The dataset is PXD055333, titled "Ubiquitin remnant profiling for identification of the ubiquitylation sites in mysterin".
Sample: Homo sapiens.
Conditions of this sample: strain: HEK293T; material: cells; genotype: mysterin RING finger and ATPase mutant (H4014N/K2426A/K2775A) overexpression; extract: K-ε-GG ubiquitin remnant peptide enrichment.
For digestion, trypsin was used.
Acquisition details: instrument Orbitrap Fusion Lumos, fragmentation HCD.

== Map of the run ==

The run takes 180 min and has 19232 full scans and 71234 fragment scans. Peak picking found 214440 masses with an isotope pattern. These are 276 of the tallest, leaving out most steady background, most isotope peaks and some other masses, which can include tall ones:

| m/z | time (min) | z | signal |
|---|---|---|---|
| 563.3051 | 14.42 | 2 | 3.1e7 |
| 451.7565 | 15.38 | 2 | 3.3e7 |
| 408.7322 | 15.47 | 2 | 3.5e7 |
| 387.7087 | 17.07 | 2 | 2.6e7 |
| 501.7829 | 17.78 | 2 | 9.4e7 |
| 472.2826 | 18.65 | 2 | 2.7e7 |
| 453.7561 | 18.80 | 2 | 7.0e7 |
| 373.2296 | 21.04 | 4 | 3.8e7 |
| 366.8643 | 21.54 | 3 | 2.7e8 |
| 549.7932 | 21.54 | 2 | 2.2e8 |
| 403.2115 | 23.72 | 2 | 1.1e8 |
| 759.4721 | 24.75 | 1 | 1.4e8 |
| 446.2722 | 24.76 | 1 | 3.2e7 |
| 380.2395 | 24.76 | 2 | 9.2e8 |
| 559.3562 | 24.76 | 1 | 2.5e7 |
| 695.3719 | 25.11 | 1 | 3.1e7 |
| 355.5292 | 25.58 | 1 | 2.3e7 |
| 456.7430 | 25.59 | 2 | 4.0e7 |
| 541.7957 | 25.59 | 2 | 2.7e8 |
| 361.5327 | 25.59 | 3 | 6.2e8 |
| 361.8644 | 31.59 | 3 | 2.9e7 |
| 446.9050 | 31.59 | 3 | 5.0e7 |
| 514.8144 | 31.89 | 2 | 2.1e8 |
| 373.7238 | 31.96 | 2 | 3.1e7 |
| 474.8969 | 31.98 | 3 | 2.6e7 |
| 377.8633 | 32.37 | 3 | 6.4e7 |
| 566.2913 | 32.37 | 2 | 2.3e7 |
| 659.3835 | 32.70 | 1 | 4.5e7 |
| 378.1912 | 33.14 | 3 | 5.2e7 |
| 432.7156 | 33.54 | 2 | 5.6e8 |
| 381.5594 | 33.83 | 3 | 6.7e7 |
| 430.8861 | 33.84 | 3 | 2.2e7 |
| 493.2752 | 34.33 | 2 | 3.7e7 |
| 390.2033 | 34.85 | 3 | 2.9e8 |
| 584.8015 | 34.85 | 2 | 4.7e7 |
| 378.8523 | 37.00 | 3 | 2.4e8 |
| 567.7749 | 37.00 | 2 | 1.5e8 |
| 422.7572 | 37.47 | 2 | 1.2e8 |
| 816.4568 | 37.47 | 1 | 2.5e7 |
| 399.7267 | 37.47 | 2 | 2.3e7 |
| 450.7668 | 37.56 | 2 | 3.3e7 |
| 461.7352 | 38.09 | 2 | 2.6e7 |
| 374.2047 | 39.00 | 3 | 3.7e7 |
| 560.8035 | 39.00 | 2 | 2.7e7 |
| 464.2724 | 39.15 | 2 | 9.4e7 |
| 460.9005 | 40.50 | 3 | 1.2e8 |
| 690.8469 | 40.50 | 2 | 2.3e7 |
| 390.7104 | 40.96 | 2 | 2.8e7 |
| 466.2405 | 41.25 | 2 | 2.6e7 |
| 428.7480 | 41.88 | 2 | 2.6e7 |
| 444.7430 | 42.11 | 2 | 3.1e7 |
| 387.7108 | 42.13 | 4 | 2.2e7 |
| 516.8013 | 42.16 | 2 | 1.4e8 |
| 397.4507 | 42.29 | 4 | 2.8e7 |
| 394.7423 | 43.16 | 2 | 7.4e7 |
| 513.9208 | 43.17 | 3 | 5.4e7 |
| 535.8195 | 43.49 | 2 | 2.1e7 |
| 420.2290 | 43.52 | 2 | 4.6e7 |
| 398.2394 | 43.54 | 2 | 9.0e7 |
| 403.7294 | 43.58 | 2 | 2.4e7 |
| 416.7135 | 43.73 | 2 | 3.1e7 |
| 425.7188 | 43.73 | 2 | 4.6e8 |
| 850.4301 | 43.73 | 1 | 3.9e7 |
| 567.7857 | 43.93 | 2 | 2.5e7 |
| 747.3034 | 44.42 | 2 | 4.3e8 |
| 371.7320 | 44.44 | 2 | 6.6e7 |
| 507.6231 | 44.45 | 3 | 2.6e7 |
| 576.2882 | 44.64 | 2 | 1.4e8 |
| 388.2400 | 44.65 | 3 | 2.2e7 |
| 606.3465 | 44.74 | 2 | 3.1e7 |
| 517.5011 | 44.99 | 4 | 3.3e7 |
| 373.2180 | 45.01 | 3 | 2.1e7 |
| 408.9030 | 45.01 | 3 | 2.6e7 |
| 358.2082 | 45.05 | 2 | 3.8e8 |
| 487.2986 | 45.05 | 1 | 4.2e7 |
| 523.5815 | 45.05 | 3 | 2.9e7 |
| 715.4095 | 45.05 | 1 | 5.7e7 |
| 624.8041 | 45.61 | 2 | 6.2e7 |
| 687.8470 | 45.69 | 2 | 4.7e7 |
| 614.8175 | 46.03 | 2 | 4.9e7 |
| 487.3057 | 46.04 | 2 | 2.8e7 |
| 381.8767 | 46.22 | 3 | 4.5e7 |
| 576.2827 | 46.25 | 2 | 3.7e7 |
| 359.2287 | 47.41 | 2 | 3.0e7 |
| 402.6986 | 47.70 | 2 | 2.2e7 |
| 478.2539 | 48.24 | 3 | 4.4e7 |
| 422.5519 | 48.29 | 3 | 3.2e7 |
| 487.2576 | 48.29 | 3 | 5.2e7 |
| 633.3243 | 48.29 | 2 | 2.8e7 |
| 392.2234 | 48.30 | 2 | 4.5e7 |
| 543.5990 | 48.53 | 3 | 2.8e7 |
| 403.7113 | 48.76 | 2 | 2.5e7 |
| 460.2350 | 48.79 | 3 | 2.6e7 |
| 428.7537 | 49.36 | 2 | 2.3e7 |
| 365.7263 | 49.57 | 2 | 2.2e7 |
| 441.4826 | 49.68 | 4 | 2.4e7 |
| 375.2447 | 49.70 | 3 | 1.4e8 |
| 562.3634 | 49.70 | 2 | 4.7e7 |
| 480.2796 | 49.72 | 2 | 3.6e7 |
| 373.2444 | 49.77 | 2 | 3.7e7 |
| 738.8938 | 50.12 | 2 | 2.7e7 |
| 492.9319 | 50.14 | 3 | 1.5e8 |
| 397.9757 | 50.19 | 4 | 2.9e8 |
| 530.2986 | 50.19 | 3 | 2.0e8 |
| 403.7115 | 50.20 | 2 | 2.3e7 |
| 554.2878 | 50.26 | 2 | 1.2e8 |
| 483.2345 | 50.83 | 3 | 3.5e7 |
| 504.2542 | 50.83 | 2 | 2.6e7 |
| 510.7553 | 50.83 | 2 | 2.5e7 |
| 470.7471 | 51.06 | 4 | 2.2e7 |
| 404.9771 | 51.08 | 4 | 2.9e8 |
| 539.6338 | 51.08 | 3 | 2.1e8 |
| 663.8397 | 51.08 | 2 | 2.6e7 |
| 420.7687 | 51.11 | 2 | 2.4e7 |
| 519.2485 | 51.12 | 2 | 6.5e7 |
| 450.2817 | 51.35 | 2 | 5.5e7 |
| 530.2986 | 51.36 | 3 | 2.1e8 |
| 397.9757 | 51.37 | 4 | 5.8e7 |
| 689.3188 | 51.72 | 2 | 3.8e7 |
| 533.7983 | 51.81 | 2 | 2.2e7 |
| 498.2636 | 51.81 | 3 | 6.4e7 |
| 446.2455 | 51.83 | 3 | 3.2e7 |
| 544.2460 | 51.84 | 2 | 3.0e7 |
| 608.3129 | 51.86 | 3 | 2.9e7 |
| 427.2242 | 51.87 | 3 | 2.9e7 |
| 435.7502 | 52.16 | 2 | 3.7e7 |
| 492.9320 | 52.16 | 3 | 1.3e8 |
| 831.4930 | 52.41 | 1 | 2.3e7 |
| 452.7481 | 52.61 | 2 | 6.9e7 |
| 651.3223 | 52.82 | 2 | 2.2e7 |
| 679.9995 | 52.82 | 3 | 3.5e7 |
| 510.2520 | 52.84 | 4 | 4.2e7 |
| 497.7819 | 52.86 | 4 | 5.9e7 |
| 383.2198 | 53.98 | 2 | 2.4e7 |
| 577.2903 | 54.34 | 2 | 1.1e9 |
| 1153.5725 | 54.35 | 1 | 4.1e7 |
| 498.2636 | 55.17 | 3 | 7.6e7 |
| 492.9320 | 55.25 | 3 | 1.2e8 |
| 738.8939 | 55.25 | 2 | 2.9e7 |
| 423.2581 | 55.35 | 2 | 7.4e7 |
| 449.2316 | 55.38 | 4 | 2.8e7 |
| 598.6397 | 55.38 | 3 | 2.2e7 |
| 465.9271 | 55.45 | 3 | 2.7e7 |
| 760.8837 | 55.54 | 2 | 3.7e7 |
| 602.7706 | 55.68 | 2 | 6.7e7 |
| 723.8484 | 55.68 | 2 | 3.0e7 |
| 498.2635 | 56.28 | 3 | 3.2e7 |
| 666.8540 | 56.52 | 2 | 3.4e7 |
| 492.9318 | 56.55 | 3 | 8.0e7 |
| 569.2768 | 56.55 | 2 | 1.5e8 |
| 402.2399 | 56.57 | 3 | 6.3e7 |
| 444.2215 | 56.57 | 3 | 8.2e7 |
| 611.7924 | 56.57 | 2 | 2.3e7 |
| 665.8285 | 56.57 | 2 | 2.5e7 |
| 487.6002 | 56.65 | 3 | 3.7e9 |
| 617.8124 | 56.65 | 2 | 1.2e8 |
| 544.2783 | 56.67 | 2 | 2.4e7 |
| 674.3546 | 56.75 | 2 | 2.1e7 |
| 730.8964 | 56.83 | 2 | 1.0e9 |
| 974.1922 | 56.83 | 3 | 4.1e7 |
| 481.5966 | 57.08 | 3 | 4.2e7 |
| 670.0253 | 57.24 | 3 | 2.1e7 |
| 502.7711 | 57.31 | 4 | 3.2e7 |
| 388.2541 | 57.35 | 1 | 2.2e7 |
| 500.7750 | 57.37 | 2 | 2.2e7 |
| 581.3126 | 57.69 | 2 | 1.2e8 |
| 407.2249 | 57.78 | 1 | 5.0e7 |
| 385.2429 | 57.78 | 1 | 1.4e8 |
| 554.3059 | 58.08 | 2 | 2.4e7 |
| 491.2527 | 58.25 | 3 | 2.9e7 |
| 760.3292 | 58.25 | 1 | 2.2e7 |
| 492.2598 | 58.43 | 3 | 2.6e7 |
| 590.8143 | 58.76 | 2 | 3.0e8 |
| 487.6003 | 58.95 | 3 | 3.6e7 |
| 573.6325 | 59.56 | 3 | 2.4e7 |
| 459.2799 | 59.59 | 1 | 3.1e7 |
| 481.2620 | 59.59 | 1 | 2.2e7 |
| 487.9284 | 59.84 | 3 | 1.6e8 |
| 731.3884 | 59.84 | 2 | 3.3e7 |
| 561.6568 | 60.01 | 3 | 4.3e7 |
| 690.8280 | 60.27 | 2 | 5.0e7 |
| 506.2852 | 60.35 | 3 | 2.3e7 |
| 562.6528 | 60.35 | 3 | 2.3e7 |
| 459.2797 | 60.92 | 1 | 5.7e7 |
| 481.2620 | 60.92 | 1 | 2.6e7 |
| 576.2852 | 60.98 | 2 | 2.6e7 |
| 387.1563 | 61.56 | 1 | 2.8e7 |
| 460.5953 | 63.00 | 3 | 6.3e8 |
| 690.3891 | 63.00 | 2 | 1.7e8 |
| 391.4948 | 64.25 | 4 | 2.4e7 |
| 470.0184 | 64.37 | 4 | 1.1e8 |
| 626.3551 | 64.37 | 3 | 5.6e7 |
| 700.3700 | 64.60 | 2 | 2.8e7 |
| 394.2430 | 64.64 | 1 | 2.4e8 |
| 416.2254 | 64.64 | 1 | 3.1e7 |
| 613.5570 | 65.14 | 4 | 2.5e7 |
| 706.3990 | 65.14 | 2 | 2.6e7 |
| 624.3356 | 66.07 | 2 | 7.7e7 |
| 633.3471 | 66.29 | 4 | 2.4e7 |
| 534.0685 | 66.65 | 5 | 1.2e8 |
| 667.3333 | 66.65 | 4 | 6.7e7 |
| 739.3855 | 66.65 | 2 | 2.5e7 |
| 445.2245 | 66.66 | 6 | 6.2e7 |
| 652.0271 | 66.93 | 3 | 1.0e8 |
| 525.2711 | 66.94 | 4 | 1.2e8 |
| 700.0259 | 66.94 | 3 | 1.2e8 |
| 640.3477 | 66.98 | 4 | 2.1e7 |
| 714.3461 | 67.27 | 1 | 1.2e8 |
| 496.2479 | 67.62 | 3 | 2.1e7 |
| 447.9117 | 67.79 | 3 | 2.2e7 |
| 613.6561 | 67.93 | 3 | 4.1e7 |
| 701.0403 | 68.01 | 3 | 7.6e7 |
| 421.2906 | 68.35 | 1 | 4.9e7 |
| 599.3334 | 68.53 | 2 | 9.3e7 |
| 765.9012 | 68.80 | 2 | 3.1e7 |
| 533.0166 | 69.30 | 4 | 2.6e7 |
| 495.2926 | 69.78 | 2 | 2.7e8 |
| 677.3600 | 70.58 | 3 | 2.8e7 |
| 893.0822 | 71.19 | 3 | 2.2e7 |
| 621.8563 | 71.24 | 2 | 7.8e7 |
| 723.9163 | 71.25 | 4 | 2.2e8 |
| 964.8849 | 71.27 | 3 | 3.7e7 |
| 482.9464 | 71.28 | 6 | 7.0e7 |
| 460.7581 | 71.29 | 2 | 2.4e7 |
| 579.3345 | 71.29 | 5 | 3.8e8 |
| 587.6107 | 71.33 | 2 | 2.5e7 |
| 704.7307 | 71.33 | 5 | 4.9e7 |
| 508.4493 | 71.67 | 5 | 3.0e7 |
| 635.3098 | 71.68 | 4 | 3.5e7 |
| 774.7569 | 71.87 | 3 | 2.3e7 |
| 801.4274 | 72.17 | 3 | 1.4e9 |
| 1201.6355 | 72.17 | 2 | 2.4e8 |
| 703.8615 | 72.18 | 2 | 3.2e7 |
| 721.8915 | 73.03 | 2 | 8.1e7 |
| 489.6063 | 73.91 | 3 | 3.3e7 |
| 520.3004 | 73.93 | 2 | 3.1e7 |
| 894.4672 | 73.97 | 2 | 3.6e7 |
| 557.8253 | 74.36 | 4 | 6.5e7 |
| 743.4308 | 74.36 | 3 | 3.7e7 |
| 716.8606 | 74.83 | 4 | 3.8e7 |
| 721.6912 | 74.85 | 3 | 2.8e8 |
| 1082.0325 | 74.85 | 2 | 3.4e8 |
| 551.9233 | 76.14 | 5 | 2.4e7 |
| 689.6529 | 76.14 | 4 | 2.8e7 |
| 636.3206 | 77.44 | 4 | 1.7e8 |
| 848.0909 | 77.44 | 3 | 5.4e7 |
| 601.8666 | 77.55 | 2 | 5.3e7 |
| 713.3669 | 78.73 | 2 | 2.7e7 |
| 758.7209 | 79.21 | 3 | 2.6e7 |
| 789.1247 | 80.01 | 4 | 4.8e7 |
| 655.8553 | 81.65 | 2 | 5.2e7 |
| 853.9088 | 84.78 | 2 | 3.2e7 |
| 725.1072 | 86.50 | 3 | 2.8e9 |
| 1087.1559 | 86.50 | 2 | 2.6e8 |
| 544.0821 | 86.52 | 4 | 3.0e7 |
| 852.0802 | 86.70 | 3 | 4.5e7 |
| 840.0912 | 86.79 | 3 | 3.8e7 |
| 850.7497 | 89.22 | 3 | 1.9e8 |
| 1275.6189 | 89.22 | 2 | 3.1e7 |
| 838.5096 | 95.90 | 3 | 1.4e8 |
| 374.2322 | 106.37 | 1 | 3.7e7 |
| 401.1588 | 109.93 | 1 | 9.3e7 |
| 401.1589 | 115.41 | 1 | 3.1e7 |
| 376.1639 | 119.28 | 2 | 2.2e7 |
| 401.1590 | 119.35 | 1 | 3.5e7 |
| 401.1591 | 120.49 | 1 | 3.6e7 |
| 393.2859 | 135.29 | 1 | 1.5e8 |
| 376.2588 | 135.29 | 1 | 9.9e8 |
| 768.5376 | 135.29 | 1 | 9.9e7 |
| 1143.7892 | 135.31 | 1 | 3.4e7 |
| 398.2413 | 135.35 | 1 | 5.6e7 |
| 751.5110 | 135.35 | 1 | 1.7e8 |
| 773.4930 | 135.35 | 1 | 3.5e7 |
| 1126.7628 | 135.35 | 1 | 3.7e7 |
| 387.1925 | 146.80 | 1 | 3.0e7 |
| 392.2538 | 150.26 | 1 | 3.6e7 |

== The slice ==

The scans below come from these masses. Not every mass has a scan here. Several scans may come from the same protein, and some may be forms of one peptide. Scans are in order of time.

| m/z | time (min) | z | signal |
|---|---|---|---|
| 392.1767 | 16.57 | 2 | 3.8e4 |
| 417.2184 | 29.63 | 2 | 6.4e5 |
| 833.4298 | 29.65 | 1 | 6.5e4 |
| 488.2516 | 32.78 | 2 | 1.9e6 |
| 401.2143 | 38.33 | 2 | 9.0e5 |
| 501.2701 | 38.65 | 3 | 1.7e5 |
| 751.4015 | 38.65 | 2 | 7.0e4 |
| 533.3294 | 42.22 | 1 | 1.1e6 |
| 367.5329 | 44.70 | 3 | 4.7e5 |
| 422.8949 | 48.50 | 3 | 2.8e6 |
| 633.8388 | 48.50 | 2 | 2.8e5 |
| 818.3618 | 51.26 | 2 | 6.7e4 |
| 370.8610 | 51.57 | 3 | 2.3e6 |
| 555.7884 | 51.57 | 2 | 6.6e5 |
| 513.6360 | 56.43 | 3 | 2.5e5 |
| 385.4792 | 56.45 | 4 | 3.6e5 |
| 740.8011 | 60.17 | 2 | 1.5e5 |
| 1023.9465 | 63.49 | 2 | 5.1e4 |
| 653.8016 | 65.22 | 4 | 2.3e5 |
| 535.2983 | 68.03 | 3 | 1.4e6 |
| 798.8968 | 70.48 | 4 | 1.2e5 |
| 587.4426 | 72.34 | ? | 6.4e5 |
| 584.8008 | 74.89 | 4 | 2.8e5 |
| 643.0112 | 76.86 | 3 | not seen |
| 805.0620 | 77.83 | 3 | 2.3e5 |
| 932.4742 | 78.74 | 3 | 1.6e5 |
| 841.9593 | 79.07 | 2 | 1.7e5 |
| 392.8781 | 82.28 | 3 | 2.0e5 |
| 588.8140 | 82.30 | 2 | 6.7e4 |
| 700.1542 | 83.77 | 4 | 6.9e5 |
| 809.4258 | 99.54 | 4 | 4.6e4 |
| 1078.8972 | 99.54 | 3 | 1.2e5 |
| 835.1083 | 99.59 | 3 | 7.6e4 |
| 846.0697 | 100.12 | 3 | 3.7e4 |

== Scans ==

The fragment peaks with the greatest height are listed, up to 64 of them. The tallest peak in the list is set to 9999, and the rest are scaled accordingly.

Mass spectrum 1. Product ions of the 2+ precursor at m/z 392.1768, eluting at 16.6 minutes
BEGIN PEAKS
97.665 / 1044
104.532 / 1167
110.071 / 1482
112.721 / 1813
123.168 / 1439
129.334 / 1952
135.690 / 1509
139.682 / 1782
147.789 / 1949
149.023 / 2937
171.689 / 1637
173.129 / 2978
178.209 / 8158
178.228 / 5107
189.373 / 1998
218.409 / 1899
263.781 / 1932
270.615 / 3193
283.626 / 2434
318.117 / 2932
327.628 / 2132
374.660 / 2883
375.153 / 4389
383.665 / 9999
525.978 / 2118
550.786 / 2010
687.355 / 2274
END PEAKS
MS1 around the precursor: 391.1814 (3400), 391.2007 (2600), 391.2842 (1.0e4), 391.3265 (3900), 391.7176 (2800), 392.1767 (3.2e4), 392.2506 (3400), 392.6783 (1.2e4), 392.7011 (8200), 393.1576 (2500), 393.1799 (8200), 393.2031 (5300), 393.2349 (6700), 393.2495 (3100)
Annotation: none
Proposed peptide: unassigned

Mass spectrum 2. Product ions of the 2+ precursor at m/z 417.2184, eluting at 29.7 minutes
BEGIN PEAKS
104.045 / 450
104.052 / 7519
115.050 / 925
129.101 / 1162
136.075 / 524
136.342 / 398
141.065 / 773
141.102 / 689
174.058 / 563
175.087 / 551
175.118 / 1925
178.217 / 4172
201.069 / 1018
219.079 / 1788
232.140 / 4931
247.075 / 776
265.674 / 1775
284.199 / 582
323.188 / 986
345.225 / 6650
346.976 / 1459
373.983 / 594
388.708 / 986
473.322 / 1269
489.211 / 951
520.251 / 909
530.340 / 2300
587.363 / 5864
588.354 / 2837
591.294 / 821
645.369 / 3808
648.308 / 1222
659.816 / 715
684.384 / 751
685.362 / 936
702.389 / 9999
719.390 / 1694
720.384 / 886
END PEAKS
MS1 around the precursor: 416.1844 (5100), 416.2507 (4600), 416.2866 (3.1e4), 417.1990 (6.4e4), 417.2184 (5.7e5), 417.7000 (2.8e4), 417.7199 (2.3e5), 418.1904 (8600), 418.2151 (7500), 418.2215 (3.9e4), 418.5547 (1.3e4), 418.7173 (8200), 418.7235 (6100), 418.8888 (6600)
Annotation: y7+ (702.389); Imm-M (104.052); y3+ (345.225); y6+ (645.369); y5+ (530.340); y1+ (175.118); y5++ (265.674); y4+ (473.322); y6++ (323.188); b5+ (489.211); y7-NH3+ (685.362); y7-H2O+ (684.384)
Proposed peptide: MGDGKAVR
How sure: near certain, 99%
Source protein: Isoform 8 of Guanine nucleotide exchange factor DBS (MCF2L, O15068-8)

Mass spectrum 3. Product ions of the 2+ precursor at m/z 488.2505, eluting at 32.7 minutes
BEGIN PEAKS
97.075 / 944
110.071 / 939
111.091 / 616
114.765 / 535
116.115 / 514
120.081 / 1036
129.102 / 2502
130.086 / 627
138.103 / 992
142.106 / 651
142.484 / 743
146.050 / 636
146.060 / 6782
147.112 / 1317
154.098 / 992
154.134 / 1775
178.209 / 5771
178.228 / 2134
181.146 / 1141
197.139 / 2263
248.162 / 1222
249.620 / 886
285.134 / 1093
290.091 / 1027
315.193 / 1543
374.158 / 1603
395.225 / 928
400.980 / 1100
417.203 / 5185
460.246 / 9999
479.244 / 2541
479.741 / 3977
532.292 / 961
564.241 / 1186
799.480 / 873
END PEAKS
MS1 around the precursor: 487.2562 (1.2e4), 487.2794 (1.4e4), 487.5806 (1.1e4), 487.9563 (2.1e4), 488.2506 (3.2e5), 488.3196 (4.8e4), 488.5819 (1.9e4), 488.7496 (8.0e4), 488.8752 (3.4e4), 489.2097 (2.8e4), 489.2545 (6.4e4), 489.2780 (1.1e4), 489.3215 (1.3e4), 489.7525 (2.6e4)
Annotation: none
Proposed peptide: unassigned

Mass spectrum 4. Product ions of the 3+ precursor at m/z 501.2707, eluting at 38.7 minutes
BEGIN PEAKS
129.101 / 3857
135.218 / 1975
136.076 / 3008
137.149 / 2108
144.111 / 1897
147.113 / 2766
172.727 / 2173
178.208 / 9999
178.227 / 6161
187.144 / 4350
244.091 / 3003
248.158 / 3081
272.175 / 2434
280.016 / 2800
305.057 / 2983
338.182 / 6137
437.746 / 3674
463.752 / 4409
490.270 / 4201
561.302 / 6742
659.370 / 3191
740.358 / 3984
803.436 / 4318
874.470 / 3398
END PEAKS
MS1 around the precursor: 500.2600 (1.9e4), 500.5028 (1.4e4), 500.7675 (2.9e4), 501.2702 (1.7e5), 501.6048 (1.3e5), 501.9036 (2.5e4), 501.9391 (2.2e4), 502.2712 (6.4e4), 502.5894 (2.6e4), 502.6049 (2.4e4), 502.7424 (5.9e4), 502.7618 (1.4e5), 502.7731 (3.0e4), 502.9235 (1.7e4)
Annotation: y5+ (561.302); a2+ (187.144); y6+ (803.436); y4+ (490.270); y1-H2O+ (129.101); y7++ (437.746); y7+ (874.470); y2+ (248.158); y1+ (147.113)
Proposed peptide: LTQDAVAK(+114.04)ANQTK
How sure: near certain, 99%
Source protein: RNA transcription, translation and transport factor protein (RTRAF, Q9Y224)

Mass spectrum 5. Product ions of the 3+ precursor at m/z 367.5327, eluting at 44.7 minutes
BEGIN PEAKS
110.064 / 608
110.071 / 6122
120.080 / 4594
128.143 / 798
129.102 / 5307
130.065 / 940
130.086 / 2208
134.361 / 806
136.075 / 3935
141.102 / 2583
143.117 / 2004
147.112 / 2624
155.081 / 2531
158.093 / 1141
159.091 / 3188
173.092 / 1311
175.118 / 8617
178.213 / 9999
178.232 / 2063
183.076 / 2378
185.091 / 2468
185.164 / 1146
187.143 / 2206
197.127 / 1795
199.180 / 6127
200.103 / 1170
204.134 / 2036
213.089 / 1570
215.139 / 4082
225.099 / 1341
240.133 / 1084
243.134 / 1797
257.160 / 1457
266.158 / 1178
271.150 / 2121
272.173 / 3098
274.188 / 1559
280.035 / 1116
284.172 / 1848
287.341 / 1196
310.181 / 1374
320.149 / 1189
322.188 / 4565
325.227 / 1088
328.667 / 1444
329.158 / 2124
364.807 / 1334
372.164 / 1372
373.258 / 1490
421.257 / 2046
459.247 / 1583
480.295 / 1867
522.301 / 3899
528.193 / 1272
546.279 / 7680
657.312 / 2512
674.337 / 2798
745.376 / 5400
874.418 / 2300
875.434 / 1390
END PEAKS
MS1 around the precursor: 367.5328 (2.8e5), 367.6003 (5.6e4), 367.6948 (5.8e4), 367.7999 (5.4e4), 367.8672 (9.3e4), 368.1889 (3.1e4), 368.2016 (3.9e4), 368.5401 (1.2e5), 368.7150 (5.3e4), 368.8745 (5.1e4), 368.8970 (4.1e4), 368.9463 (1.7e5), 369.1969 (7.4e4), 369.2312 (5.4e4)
Annotation: y1+ (175.118); y4+ (546.279); a2+ (199.180); Imm-H (110.071); y6+ (745.376); Imm-F (120.080); y2+ (322.188); y5+ (674.337); y5-NH3+ (657.312); y7+ (874.418); y5-NH3++ (329.158); y3+ (459.247); y5-H2O++ (328.667); int(SHF) (372.164); y1-NH3+ (158.093)
Proposed peptide: LLEAQSHFR
How sure: near certain, 99%
Source protein: Spectrin alpha chain, non-erythrocytic 1 (SPTAN1, Q13813)

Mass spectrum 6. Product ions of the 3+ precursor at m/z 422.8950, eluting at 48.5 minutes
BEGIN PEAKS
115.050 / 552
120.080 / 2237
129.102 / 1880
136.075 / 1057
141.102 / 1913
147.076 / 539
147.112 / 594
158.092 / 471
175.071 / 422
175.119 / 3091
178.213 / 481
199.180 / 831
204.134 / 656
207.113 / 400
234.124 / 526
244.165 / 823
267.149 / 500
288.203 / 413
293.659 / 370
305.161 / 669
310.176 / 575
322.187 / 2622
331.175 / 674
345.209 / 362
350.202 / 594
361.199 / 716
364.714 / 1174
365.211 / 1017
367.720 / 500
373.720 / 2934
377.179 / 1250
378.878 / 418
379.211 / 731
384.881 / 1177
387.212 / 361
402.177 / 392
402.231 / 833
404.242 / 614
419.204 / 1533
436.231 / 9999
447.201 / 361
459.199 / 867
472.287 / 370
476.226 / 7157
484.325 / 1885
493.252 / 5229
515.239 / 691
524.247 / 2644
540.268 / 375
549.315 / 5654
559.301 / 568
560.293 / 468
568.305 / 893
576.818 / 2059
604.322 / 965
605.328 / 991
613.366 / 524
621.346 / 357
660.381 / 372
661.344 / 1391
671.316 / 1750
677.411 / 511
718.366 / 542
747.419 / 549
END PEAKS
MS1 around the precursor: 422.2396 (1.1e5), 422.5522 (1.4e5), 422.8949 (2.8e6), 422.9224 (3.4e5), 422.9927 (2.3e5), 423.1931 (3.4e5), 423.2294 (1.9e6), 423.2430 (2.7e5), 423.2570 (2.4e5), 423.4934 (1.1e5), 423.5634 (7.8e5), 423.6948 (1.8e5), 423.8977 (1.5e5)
Annotation: y3+ (436.231); b4+ (476.226); y4+ (549.315); y1+ (175.119); y2+ (322.187); Imm-F (120.080); y3-NH3+ (419.204); b4-NH3+ (459.199); b3+ (361.199); y2-NH3+ (305.161); b5+ (718.366); y1-NH3+ (158.092)
Proposed peptide: RFGDK(+114.04)LNFR
How sure: near certain, 99%
Source protein: Phorbol-12-myristate-13-acetate-induced protein 1 (PMAIP1, Q13794)

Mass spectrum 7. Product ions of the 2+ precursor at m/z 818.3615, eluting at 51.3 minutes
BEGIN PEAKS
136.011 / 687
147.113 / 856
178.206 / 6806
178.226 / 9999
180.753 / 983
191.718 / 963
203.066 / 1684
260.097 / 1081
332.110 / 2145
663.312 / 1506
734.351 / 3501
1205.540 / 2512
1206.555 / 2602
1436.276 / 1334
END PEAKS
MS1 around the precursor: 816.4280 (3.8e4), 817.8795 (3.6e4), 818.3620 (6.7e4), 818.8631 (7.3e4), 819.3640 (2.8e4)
Annotation: y6+ (734.351); y10+ (1205.540); b3+ (332.110); b2+ (203.066); y5+ (663.312); y1+ (147.113)
Proposed peptide: SDEVDEQVAC(+57.02)QEVK
How sure: very likely, 90%
Source protein: A-kinase anchor protein 12 (AKAP12, Q02952)

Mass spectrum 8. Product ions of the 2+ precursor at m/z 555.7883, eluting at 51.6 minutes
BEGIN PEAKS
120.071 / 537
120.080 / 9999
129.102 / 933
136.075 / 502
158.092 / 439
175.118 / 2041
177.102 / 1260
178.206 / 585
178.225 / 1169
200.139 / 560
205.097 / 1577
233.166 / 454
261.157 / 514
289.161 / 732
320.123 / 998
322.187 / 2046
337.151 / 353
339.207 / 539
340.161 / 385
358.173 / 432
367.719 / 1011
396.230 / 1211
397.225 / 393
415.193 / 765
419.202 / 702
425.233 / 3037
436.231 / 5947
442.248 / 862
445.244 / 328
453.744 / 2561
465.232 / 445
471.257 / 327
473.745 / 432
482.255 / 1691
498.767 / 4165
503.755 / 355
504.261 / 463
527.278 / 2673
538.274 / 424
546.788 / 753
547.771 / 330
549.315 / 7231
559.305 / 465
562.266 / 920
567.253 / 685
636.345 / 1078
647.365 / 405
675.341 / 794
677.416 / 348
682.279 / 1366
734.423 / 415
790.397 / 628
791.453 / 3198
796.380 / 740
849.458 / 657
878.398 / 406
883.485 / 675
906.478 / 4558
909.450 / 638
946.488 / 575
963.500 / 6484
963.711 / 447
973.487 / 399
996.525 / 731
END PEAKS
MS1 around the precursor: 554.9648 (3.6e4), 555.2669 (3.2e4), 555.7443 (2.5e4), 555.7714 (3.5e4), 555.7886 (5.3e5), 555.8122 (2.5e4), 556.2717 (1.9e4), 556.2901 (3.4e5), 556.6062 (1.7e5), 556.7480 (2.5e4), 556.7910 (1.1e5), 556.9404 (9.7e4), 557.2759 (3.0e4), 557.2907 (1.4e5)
Compared with scan 6, this peptide measures about 156.10 Da lighter. Recurring here: that scan's y1+, y2+, y3+ and y4+. Shifted by that mass: that scan's b3+ to 205.097 (b2+ here), b4+ to 320.123 (b3+ here), b5+ to 562.266 (b4+ here).
Annotation: Imm-F (120.080); y4+ (549.315); y7+ (963.500); y3+ (436.231); y6+ (906.478); y5+ (791.453); y6++ (453.744); y2+ (322.187); y1+ (175.118); y7++ (482.255); b2+ (205.097); a2+ (177.102); y5++ (396.230); b3+ (320.123); b4+ (562.266); b5+ (675.341); int(GDK(+114.04)) (415.193); precursor-H2O++ (546.788); y3-NH3+ (419.202); y1-NH3+ (158.092); y7-NH3++ (473.745); int(DK(+114.04)) (358.173); int(DK(+114.04)L) (471.257)
Proposed peptide: FGDK(+114.04)LNFR
How sure: near certain, 99%
Source protein: Phorbol-12-myristate-13-acetate-induced protein 1 (PMAIP1, Q13794)

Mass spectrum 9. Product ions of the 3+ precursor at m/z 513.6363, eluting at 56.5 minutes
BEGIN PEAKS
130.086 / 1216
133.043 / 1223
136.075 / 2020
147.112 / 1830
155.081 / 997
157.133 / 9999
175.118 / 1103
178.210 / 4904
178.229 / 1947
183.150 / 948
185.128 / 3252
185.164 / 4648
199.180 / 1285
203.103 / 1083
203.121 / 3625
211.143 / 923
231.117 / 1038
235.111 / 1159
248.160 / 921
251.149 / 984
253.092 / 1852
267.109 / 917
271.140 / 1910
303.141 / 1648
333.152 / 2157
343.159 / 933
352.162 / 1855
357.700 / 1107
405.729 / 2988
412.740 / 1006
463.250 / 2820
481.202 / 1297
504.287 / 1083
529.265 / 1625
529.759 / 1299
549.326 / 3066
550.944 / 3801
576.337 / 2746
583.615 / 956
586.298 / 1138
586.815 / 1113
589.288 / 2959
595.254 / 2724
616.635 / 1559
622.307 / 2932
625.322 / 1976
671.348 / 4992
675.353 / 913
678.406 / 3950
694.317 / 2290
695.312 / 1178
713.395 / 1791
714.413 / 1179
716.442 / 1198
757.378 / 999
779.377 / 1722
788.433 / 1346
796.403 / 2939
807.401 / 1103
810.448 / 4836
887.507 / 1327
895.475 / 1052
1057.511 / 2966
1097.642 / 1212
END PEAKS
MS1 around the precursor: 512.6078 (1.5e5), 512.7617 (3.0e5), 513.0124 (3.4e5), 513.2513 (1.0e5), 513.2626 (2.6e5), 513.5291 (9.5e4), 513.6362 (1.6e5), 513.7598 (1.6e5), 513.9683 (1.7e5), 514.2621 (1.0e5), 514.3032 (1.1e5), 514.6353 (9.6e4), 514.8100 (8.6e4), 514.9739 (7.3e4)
Annotation: y5+ (625.322); y1+ (147.112); y1-NH3+ (130.086); b7+ (716.442); b5+ (504.287); b2+ (155.081)
Proposed peptide: GPVLHIVVVGFHHK
How sure: very likely, 90%
Source protein: Late secretory pathway protein AVL9 homolog (AVL9, Q8NBF6)

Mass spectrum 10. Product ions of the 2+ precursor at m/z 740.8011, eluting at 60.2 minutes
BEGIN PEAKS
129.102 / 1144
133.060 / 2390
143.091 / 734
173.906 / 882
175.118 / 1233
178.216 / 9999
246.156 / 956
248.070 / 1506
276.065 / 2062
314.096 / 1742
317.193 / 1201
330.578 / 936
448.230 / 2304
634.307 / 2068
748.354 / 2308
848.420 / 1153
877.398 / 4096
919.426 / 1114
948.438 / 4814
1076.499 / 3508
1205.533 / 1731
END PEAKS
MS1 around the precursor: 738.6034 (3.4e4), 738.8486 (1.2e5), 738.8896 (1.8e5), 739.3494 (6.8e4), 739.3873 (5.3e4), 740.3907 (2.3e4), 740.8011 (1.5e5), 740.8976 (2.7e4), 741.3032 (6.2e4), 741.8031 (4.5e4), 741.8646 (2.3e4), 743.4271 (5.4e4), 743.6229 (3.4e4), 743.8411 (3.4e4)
Annotation: y8+ (948.438); y7+ (877.398); y9+ (1076.499); y6+ (748.354); y4+ (448.230); y5+ (634.307); b2+ (276.065); y10+ (1205.533); a2+ (248.070); y1+ (175.118); y3+ (317.193); y2+ (246.156)
Proposed peptide: DC(+57.02)EQAENWMAAR
How sure: near certain, 99%
Source protein: Spectrin alpha chain, non-erythrocytic 1 (SPTAN1, Q13813)

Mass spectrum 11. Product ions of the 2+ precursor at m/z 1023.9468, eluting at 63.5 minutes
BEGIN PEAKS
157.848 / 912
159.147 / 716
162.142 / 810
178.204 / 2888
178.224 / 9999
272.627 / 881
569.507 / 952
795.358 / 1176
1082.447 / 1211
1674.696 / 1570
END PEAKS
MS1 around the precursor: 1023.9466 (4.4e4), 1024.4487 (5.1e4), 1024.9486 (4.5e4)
Annotation: y15+ (1674.696); y9+ (1082.447)
Proposed peptide: SATLSSTESTASEMQEEMK
How sure: toss-up, 60%
Source protein: A-kinase anchor protein 12 (AKAP12, Q02952), if the peptide is right

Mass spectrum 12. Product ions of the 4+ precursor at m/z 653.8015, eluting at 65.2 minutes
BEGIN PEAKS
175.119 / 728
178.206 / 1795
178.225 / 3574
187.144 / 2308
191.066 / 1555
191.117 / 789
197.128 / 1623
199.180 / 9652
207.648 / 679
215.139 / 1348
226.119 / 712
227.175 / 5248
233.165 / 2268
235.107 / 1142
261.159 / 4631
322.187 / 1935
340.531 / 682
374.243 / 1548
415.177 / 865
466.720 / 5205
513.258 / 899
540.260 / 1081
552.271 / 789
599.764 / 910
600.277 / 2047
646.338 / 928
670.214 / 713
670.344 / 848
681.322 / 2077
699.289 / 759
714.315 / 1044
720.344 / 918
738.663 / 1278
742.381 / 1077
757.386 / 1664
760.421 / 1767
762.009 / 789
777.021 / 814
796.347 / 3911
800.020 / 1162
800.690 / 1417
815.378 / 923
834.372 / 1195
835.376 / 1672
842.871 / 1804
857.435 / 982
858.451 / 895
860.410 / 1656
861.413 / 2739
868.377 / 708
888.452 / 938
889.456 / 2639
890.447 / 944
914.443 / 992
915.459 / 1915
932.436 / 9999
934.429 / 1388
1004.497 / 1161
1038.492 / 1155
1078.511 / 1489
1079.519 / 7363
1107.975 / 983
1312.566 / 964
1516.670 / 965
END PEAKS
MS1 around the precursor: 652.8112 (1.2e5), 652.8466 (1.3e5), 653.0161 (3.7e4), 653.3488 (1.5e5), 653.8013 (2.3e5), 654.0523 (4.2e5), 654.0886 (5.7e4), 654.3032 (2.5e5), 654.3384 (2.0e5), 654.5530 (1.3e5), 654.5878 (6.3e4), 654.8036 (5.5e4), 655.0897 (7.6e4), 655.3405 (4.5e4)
Annotation: b10-NH3+ (1079.519); y6+ (796.347); a2+ (187.144); y5+ (681.322); y14+++ (600.277); y2+ (322.187); y13++ (842.871); b2-H2O+ (197.128); b10-H2O+ (1078.511); b2+ (215.139); y17+++ (738.663); y13-NH3++ (834.372); y19+++ (800.020); y7+ (1038.492); b10-NH3++ (540.260); y11+ (1516.670); y9+ (1312.566); y8++ (599.764); b9++ (513.258); y4+ (552.271); y1+ (175.119); y3++ (226.119)
Proposed peptide: LTALDYHNPAGFNC(+57.02)K(+114.04)DETEFR
How sure: near certain, 99%
Source protein: RNA transcription, translation and transport factor protein (RTRAF, Q9Y224)

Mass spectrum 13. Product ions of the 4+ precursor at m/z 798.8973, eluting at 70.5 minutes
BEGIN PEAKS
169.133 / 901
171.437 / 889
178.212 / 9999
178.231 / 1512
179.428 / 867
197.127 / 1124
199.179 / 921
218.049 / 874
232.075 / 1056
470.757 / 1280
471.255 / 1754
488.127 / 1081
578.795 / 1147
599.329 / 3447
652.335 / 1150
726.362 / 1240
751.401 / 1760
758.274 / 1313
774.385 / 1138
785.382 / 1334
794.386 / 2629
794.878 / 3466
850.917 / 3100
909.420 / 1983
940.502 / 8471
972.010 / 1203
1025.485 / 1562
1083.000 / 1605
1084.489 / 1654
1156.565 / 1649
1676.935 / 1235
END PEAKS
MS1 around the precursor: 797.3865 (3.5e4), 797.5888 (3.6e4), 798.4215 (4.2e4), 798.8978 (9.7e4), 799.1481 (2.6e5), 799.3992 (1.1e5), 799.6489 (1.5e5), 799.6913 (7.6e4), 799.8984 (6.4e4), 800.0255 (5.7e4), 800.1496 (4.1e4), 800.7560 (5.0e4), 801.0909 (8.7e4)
Annotation: y8+ (940.502); y5+ (599.329); y16++ (850.917); y15++ (794.386); b7+ (751.401); y15-H2O++ (785.382); y8++ (470.757); int(PITPEN) (652.335); y10++ (578.795); b2+ (197.127); a2+ (169.133); y4+++ (171.437)
Proposed peptide: VPITPENPC(+57.02)K(+114.04)EIIGGTSESEPMLSHTVR
How sure: very likely, 90%
Source protein: ORC ubiquitin ligase 1 (OBI1, Q5W0B1)

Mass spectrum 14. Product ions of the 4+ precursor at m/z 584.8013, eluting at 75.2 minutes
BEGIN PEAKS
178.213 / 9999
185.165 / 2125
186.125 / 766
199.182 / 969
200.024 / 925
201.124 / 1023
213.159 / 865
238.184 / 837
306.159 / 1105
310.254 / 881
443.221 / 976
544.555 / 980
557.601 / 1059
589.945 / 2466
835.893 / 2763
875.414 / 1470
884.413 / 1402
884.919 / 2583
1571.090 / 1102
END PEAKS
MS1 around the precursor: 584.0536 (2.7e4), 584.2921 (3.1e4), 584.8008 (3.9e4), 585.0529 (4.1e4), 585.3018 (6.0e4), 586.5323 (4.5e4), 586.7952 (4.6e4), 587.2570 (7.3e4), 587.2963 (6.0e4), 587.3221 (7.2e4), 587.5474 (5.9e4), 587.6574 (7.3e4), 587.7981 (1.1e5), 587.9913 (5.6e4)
Annotation: y13++ (835.893); y14++ isotope (884.919); y14+++ (589.945); a2+ (185.165); y14-H2O++ (875.414); y14++ (884.413); y2+ (306.159); y13+++ (557.601); y3+ (443.221); b2+ (213.159)
Proposed peptide: VLVSGLPPSGSWQDLK(+114.04)DHMR
How sure: very likely, 90%
Source protein: Serine/arginine-rich splicing factor 9 (SRSF9, Q13242)

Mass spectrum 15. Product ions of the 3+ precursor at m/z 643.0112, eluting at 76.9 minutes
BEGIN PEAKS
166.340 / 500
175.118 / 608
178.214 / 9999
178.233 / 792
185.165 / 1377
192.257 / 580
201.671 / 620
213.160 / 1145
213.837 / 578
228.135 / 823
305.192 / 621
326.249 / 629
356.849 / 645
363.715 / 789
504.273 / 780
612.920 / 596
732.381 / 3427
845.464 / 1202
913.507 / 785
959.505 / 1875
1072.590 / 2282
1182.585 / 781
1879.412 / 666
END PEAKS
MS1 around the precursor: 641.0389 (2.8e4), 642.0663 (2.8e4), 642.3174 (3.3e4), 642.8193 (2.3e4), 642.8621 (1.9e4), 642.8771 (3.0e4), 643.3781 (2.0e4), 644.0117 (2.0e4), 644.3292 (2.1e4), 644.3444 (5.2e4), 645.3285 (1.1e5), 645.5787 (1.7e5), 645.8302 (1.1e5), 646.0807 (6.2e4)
Annotation: none
Proposed peptide: unassigned

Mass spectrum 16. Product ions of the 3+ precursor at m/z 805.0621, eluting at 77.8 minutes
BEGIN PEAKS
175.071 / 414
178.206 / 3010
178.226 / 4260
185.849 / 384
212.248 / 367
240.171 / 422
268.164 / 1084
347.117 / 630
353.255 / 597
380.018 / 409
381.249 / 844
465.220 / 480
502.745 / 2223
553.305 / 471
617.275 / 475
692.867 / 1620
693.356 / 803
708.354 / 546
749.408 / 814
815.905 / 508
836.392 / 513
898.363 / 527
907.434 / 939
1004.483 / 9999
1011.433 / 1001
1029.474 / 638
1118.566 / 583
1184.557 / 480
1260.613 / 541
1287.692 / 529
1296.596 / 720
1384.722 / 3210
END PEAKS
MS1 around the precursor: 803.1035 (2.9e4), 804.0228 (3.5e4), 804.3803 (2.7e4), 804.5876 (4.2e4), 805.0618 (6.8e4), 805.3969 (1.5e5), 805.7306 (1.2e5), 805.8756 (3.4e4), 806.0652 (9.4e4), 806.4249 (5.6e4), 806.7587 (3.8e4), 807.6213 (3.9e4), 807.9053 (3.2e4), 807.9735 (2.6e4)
Annotation: y8+ (1004.483); y12+ (1384.722); y8++ (502.745); y12++ (692.867); int(LPG) (268.164); b10-H2O+ (1011.433); y7+ (907.434); int(LPGL) (381.249); y13++ (749.408); b13+ (1296.596); b4+ (347.117); b9-H2O+ (898.363); y6+ (836.392); b2+ (175.071)
Proposed peptide: SSGDYSATFLPGLIPAEK(+114.04)C(+57.02)TGK
How sure: very likely, 90%
Source protein: Deubiquitinating protein VCPIP1 (VCPIP1, Q96JH7)

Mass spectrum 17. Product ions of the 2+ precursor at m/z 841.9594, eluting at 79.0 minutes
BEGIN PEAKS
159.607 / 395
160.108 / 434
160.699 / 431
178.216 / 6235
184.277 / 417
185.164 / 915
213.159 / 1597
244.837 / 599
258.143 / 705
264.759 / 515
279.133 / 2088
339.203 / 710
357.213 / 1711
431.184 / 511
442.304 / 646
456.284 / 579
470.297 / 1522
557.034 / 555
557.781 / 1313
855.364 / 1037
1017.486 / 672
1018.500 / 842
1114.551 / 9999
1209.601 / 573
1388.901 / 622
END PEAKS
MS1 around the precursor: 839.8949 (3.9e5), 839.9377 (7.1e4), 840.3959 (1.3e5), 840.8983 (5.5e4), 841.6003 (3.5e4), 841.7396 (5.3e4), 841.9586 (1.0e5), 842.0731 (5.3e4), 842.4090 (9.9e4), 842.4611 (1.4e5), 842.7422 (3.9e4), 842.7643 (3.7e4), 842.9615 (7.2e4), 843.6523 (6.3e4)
Annotation: y10+ (1114.551); y3-H2O+ (357.213); b2+ (213.159); y10++ (557.781); a2+ (185.164); int(SGL) (258.143); y9+ (1017.486); b5+ (456.284)
Proposed peptide: VLVSGLPPSGSWQDLK
How sure: very likely, 90%
Source protein: Serine/arginine-rich splicing factor 9 (SRSF9, Q13242)

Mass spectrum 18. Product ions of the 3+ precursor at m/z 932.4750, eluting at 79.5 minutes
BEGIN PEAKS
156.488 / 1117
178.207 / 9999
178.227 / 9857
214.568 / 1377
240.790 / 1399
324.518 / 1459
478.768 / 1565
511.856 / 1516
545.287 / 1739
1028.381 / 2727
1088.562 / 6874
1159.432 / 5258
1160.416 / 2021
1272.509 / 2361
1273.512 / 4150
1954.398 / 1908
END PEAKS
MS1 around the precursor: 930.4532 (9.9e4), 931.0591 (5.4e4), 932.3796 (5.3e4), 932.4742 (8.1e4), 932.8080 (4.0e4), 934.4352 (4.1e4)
Annotation: none
Proposed peptide: no confident match

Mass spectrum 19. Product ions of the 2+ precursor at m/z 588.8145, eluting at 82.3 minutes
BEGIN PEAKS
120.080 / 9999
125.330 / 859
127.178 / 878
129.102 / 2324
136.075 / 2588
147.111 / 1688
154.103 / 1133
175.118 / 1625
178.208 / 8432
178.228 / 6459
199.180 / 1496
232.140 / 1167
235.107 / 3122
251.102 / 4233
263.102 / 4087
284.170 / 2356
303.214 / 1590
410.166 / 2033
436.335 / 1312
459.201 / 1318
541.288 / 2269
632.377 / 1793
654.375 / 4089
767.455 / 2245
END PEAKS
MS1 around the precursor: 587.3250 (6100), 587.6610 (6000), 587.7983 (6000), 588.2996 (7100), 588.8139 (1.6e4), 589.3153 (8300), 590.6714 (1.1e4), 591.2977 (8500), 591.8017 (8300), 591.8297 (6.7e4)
Annotation: Imm-F (120.080); y5+ (654.375); b2+ (263.102); a2+ (235.107); y2+ (284.170); y1-H2O+ (129.102); y4+ (541.288); y6+ (767.455); b3+ (410.166); y1+ (147.111)
Proposed peptide: FDFLLAWHK
How sure: near certain, 99%
Source protein: Ribonuclease P protein subunit p40 (RPP40, O75818)

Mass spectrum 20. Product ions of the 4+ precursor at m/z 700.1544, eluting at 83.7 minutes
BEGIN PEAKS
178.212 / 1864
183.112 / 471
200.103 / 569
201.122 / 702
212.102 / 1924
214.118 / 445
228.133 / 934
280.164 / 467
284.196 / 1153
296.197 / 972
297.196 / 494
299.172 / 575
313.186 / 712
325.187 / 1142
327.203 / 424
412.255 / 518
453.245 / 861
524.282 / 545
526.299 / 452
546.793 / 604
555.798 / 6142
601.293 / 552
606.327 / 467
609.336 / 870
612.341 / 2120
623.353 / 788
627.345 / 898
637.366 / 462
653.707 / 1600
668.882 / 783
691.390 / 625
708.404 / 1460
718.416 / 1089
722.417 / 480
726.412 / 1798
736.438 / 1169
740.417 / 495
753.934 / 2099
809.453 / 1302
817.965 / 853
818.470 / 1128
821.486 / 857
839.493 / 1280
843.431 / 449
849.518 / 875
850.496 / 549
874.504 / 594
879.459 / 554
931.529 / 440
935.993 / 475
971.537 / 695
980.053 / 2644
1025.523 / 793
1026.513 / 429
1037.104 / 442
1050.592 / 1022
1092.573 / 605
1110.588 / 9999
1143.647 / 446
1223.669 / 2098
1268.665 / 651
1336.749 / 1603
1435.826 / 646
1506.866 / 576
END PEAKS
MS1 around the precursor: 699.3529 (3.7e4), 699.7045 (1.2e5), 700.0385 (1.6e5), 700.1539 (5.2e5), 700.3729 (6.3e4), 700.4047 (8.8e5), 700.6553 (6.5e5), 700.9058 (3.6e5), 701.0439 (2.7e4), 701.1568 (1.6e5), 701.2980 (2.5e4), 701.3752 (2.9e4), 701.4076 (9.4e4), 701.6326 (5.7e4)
Annotation: y17-H2O++ (980.053); y14-NH3++ (809.453); y14++ isotope (818.470); b10+ (1050.592); b8+ (821.486); y14++ (817.965); b2+ (201.122); y15++ (874.504); b2-H2O+ (183.112); b3-H2O+ (280.164)
Proposed peptide: SLPQPKLGTQLPSWLLAPASRPQRR
How sure: toss-up, 60%
Source protein: Phosphoinositide 3-kinase regulatory subunit 5 (PIK3R5, Q8WYR1), if the peptide is right

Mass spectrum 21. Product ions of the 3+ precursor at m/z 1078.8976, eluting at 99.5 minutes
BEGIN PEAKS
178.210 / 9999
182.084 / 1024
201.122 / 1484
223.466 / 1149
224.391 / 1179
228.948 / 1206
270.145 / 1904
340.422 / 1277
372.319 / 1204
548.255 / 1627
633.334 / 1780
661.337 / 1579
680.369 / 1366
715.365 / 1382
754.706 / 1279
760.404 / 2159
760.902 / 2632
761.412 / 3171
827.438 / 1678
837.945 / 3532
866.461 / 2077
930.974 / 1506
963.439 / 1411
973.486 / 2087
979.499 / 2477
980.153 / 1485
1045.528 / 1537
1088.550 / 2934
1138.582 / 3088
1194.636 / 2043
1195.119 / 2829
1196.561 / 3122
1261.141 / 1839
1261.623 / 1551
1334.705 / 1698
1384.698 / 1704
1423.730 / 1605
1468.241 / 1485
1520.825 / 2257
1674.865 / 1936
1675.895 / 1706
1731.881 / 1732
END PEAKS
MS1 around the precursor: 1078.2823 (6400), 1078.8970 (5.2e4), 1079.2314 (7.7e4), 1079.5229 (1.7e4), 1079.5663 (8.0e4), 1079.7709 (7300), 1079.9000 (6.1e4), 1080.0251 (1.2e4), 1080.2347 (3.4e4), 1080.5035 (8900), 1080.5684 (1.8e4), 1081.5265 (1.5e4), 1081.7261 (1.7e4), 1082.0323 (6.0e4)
Annotation: y14++ (837.945); y19++ (1088.550); y12++ (760.902); y17-H2O++ (979.499); y12+ (1520.825); y15++ (866.461); y21++ (1194.636); y14+ (1674.865); int(PAT) (270.145); y15+ (1731.881); int(PATFM) (548.255); y11+ (1423.730); int(PATFML) (661.337); y16++ (930.974); y26++ (1468.241); b2+ (201.122)
Proposed peptide: LSVPATFMLVSLDEGPGPPIKYQYAELGK(+114.04)
How sure: very likely, 90%
Source protein: Ubiquitin carboxyl-terminal hydrolase 9X (USP9X, Q93008)

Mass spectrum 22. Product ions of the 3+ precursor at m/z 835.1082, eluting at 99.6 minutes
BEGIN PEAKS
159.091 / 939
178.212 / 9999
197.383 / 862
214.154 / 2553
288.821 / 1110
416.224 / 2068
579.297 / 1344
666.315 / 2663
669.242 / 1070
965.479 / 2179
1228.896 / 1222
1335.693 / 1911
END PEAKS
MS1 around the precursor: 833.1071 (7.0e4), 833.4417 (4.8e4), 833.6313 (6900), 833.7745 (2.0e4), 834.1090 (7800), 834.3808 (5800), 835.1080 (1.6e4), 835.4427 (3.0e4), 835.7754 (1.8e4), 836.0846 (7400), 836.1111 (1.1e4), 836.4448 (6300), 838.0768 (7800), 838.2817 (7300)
Annotation: y6+ (666.315); a2+ (214.154); y8+ (965.479); y4+ (416.224); y10+ (1335.693); y5+ (579.297); Imm-W (159.091)
Proposed peptide: QIWTVNEALIQK(+114.04)WLSYPSGR
How sure: very likely, 90%
Source protein: Probable E3 ubiquitin-protein ligase HERC4 (HERC4, Q5GLZ8)

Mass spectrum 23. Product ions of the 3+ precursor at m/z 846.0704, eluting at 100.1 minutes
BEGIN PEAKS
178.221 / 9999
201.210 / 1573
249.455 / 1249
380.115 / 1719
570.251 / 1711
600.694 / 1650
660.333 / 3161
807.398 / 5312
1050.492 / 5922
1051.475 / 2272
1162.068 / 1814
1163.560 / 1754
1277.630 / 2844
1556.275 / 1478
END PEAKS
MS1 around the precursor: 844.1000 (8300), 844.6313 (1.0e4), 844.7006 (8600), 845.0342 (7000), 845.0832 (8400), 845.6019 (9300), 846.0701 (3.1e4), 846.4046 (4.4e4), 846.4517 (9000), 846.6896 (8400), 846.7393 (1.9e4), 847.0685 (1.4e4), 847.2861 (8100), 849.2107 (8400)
Annotation: y9+ (1050.492); y7+ (807.398); y6+ (660.333); y11+ (1277.630); y10+ (1163.560)
Proposed peptide: DPTQDAEFLK(+114.04)NLNEFLDAEGR
How sure: very likely, 90%
Source protein: Paraneoplastic antigen-like protein 8A (PNMA8A, Q86V59)

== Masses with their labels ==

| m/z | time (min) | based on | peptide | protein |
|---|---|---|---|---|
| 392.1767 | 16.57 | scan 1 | unassigned | - |
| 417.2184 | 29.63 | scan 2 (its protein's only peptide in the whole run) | MGDGKAVR | MCF2L (rests on one peptide) |
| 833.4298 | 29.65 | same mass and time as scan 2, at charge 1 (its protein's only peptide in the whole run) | MGDGKAVR | MCF2L (rests on one peptide) |
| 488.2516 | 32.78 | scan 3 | unassigned | - |
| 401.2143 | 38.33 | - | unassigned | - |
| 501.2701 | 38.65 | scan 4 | LTQDAVAK(+114.04)ANQTK | RTRAF |
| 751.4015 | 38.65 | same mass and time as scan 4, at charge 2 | LTQDAVAK(+114.04)ANQTK | RTRAF |
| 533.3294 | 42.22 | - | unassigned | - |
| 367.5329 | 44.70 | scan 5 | LLEAQSHFR | SPTAN1 |
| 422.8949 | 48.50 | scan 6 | RFGDK(+114.04)LNFR | PMAIP1 |
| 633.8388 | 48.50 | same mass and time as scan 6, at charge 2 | RFGDK(+114.04)LNFR | PMAIP1 |
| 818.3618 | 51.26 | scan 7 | SDEVDEQVAC(+57.02)QEVK | AKAP12 |
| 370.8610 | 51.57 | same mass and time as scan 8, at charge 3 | FGDK(+114.04)LNFR | PMAIP1 |
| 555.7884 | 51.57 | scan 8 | FGDK(+114.04)LNFR | PMAIP1 |
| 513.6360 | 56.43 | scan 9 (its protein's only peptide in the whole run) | GPVLHIVVVGFHHK | AVL9 (rests on one peptide) |
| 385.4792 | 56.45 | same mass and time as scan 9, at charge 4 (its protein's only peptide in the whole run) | GPVLHIVVVGFHHK | AVL9 (rests on one peptide) |
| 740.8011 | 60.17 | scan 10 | DC(+57.02)EQAENWMAAR | SPTAN1 |
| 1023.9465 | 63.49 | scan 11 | SATLSSTESTASEMQEEMK (uncertain) | AKAP12, if the peptide is right |
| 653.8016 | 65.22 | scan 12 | LTALDYHNPAGFNC(+57.02)K(+114.04)DETEFR | RTRAF |
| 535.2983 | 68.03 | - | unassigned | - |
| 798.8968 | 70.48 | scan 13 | VPITPENPC(+57.02)K(+114.04)EIIGGTSESEPMLSHTVR | OBI1 |
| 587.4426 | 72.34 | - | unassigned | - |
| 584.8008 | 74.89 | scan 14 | VLVSGLPPSGSWQDLK(+114.04)DHMR | SRSF9 |
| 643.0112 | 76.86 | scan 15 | unassigned | - |
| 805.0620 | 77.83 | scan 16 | SSGDYSATFLPGLIPAEK(+114.04)C(+57.02)TGK | VCPIP1 |
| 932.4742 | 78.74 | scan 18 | unassigned | - |
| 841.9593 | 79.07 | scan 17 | VLVSGLPPSGSWQDLK | SRSF9 |
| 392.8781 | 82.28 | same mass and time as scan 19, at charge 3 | FDFLLAWHK | RPP40 |
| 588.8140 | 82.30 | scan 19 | FDFLLAWHK | RPP40 |
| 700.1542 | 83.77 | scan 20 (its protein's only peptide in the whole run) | SLPQPKLGTQLPSWLLAPASRPQRR (uncertain) | PIK3R5, if the peptide is right (rests on one peptide) |
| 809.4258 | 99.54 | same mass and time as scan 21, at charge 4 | LSVPATFMLVSLDEGPGPPIKYQYAELGK(+114.04) | USP9X |
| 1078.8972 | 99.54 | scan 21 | LSVPATFMLVSLDEGPGPPIKYQYAELGK(+114.04) | USP9X |
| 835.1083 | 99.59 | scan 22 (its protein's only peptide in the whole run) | QIWTVNEALIQK(+114.04)WLSYPSGR | HERC4 (rests on one peptide) |
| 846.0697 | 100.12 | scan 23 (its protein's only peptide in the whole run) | DPTQDAEFLK(+114.04)NLNEFLDAEGR | PNMA8A (rests on one peptide) |

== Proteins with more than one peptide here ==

- Scans 4 and 12: 2 peptides of RNA transcription, translation and transport factor protein (RTRAF, Q9Y224). These scans cover residues 6-26 and 164-176 of its 244 residues.
- Scans 5 and 10: 2 peptides of Spectrin alpha chain, non-erythrocytic 1 (SPTAN1, Q13813). These scans cover residues 1453-1464 and 2079-2087 of its 2472 residues.
- Scans 6 and 8: 2 peptides of Phorbol-12-myristate-13-acetate-induced protein 1 (PMAIP1, Q13794). These scans cover residues 31-39 of its 54 residues.
- Scans 14 and 17: 2 peptides of Serine/arginine-rich splicing factor 9 (SRSF9, Q13242). These scans cover residues 113-132 of its 221 residues.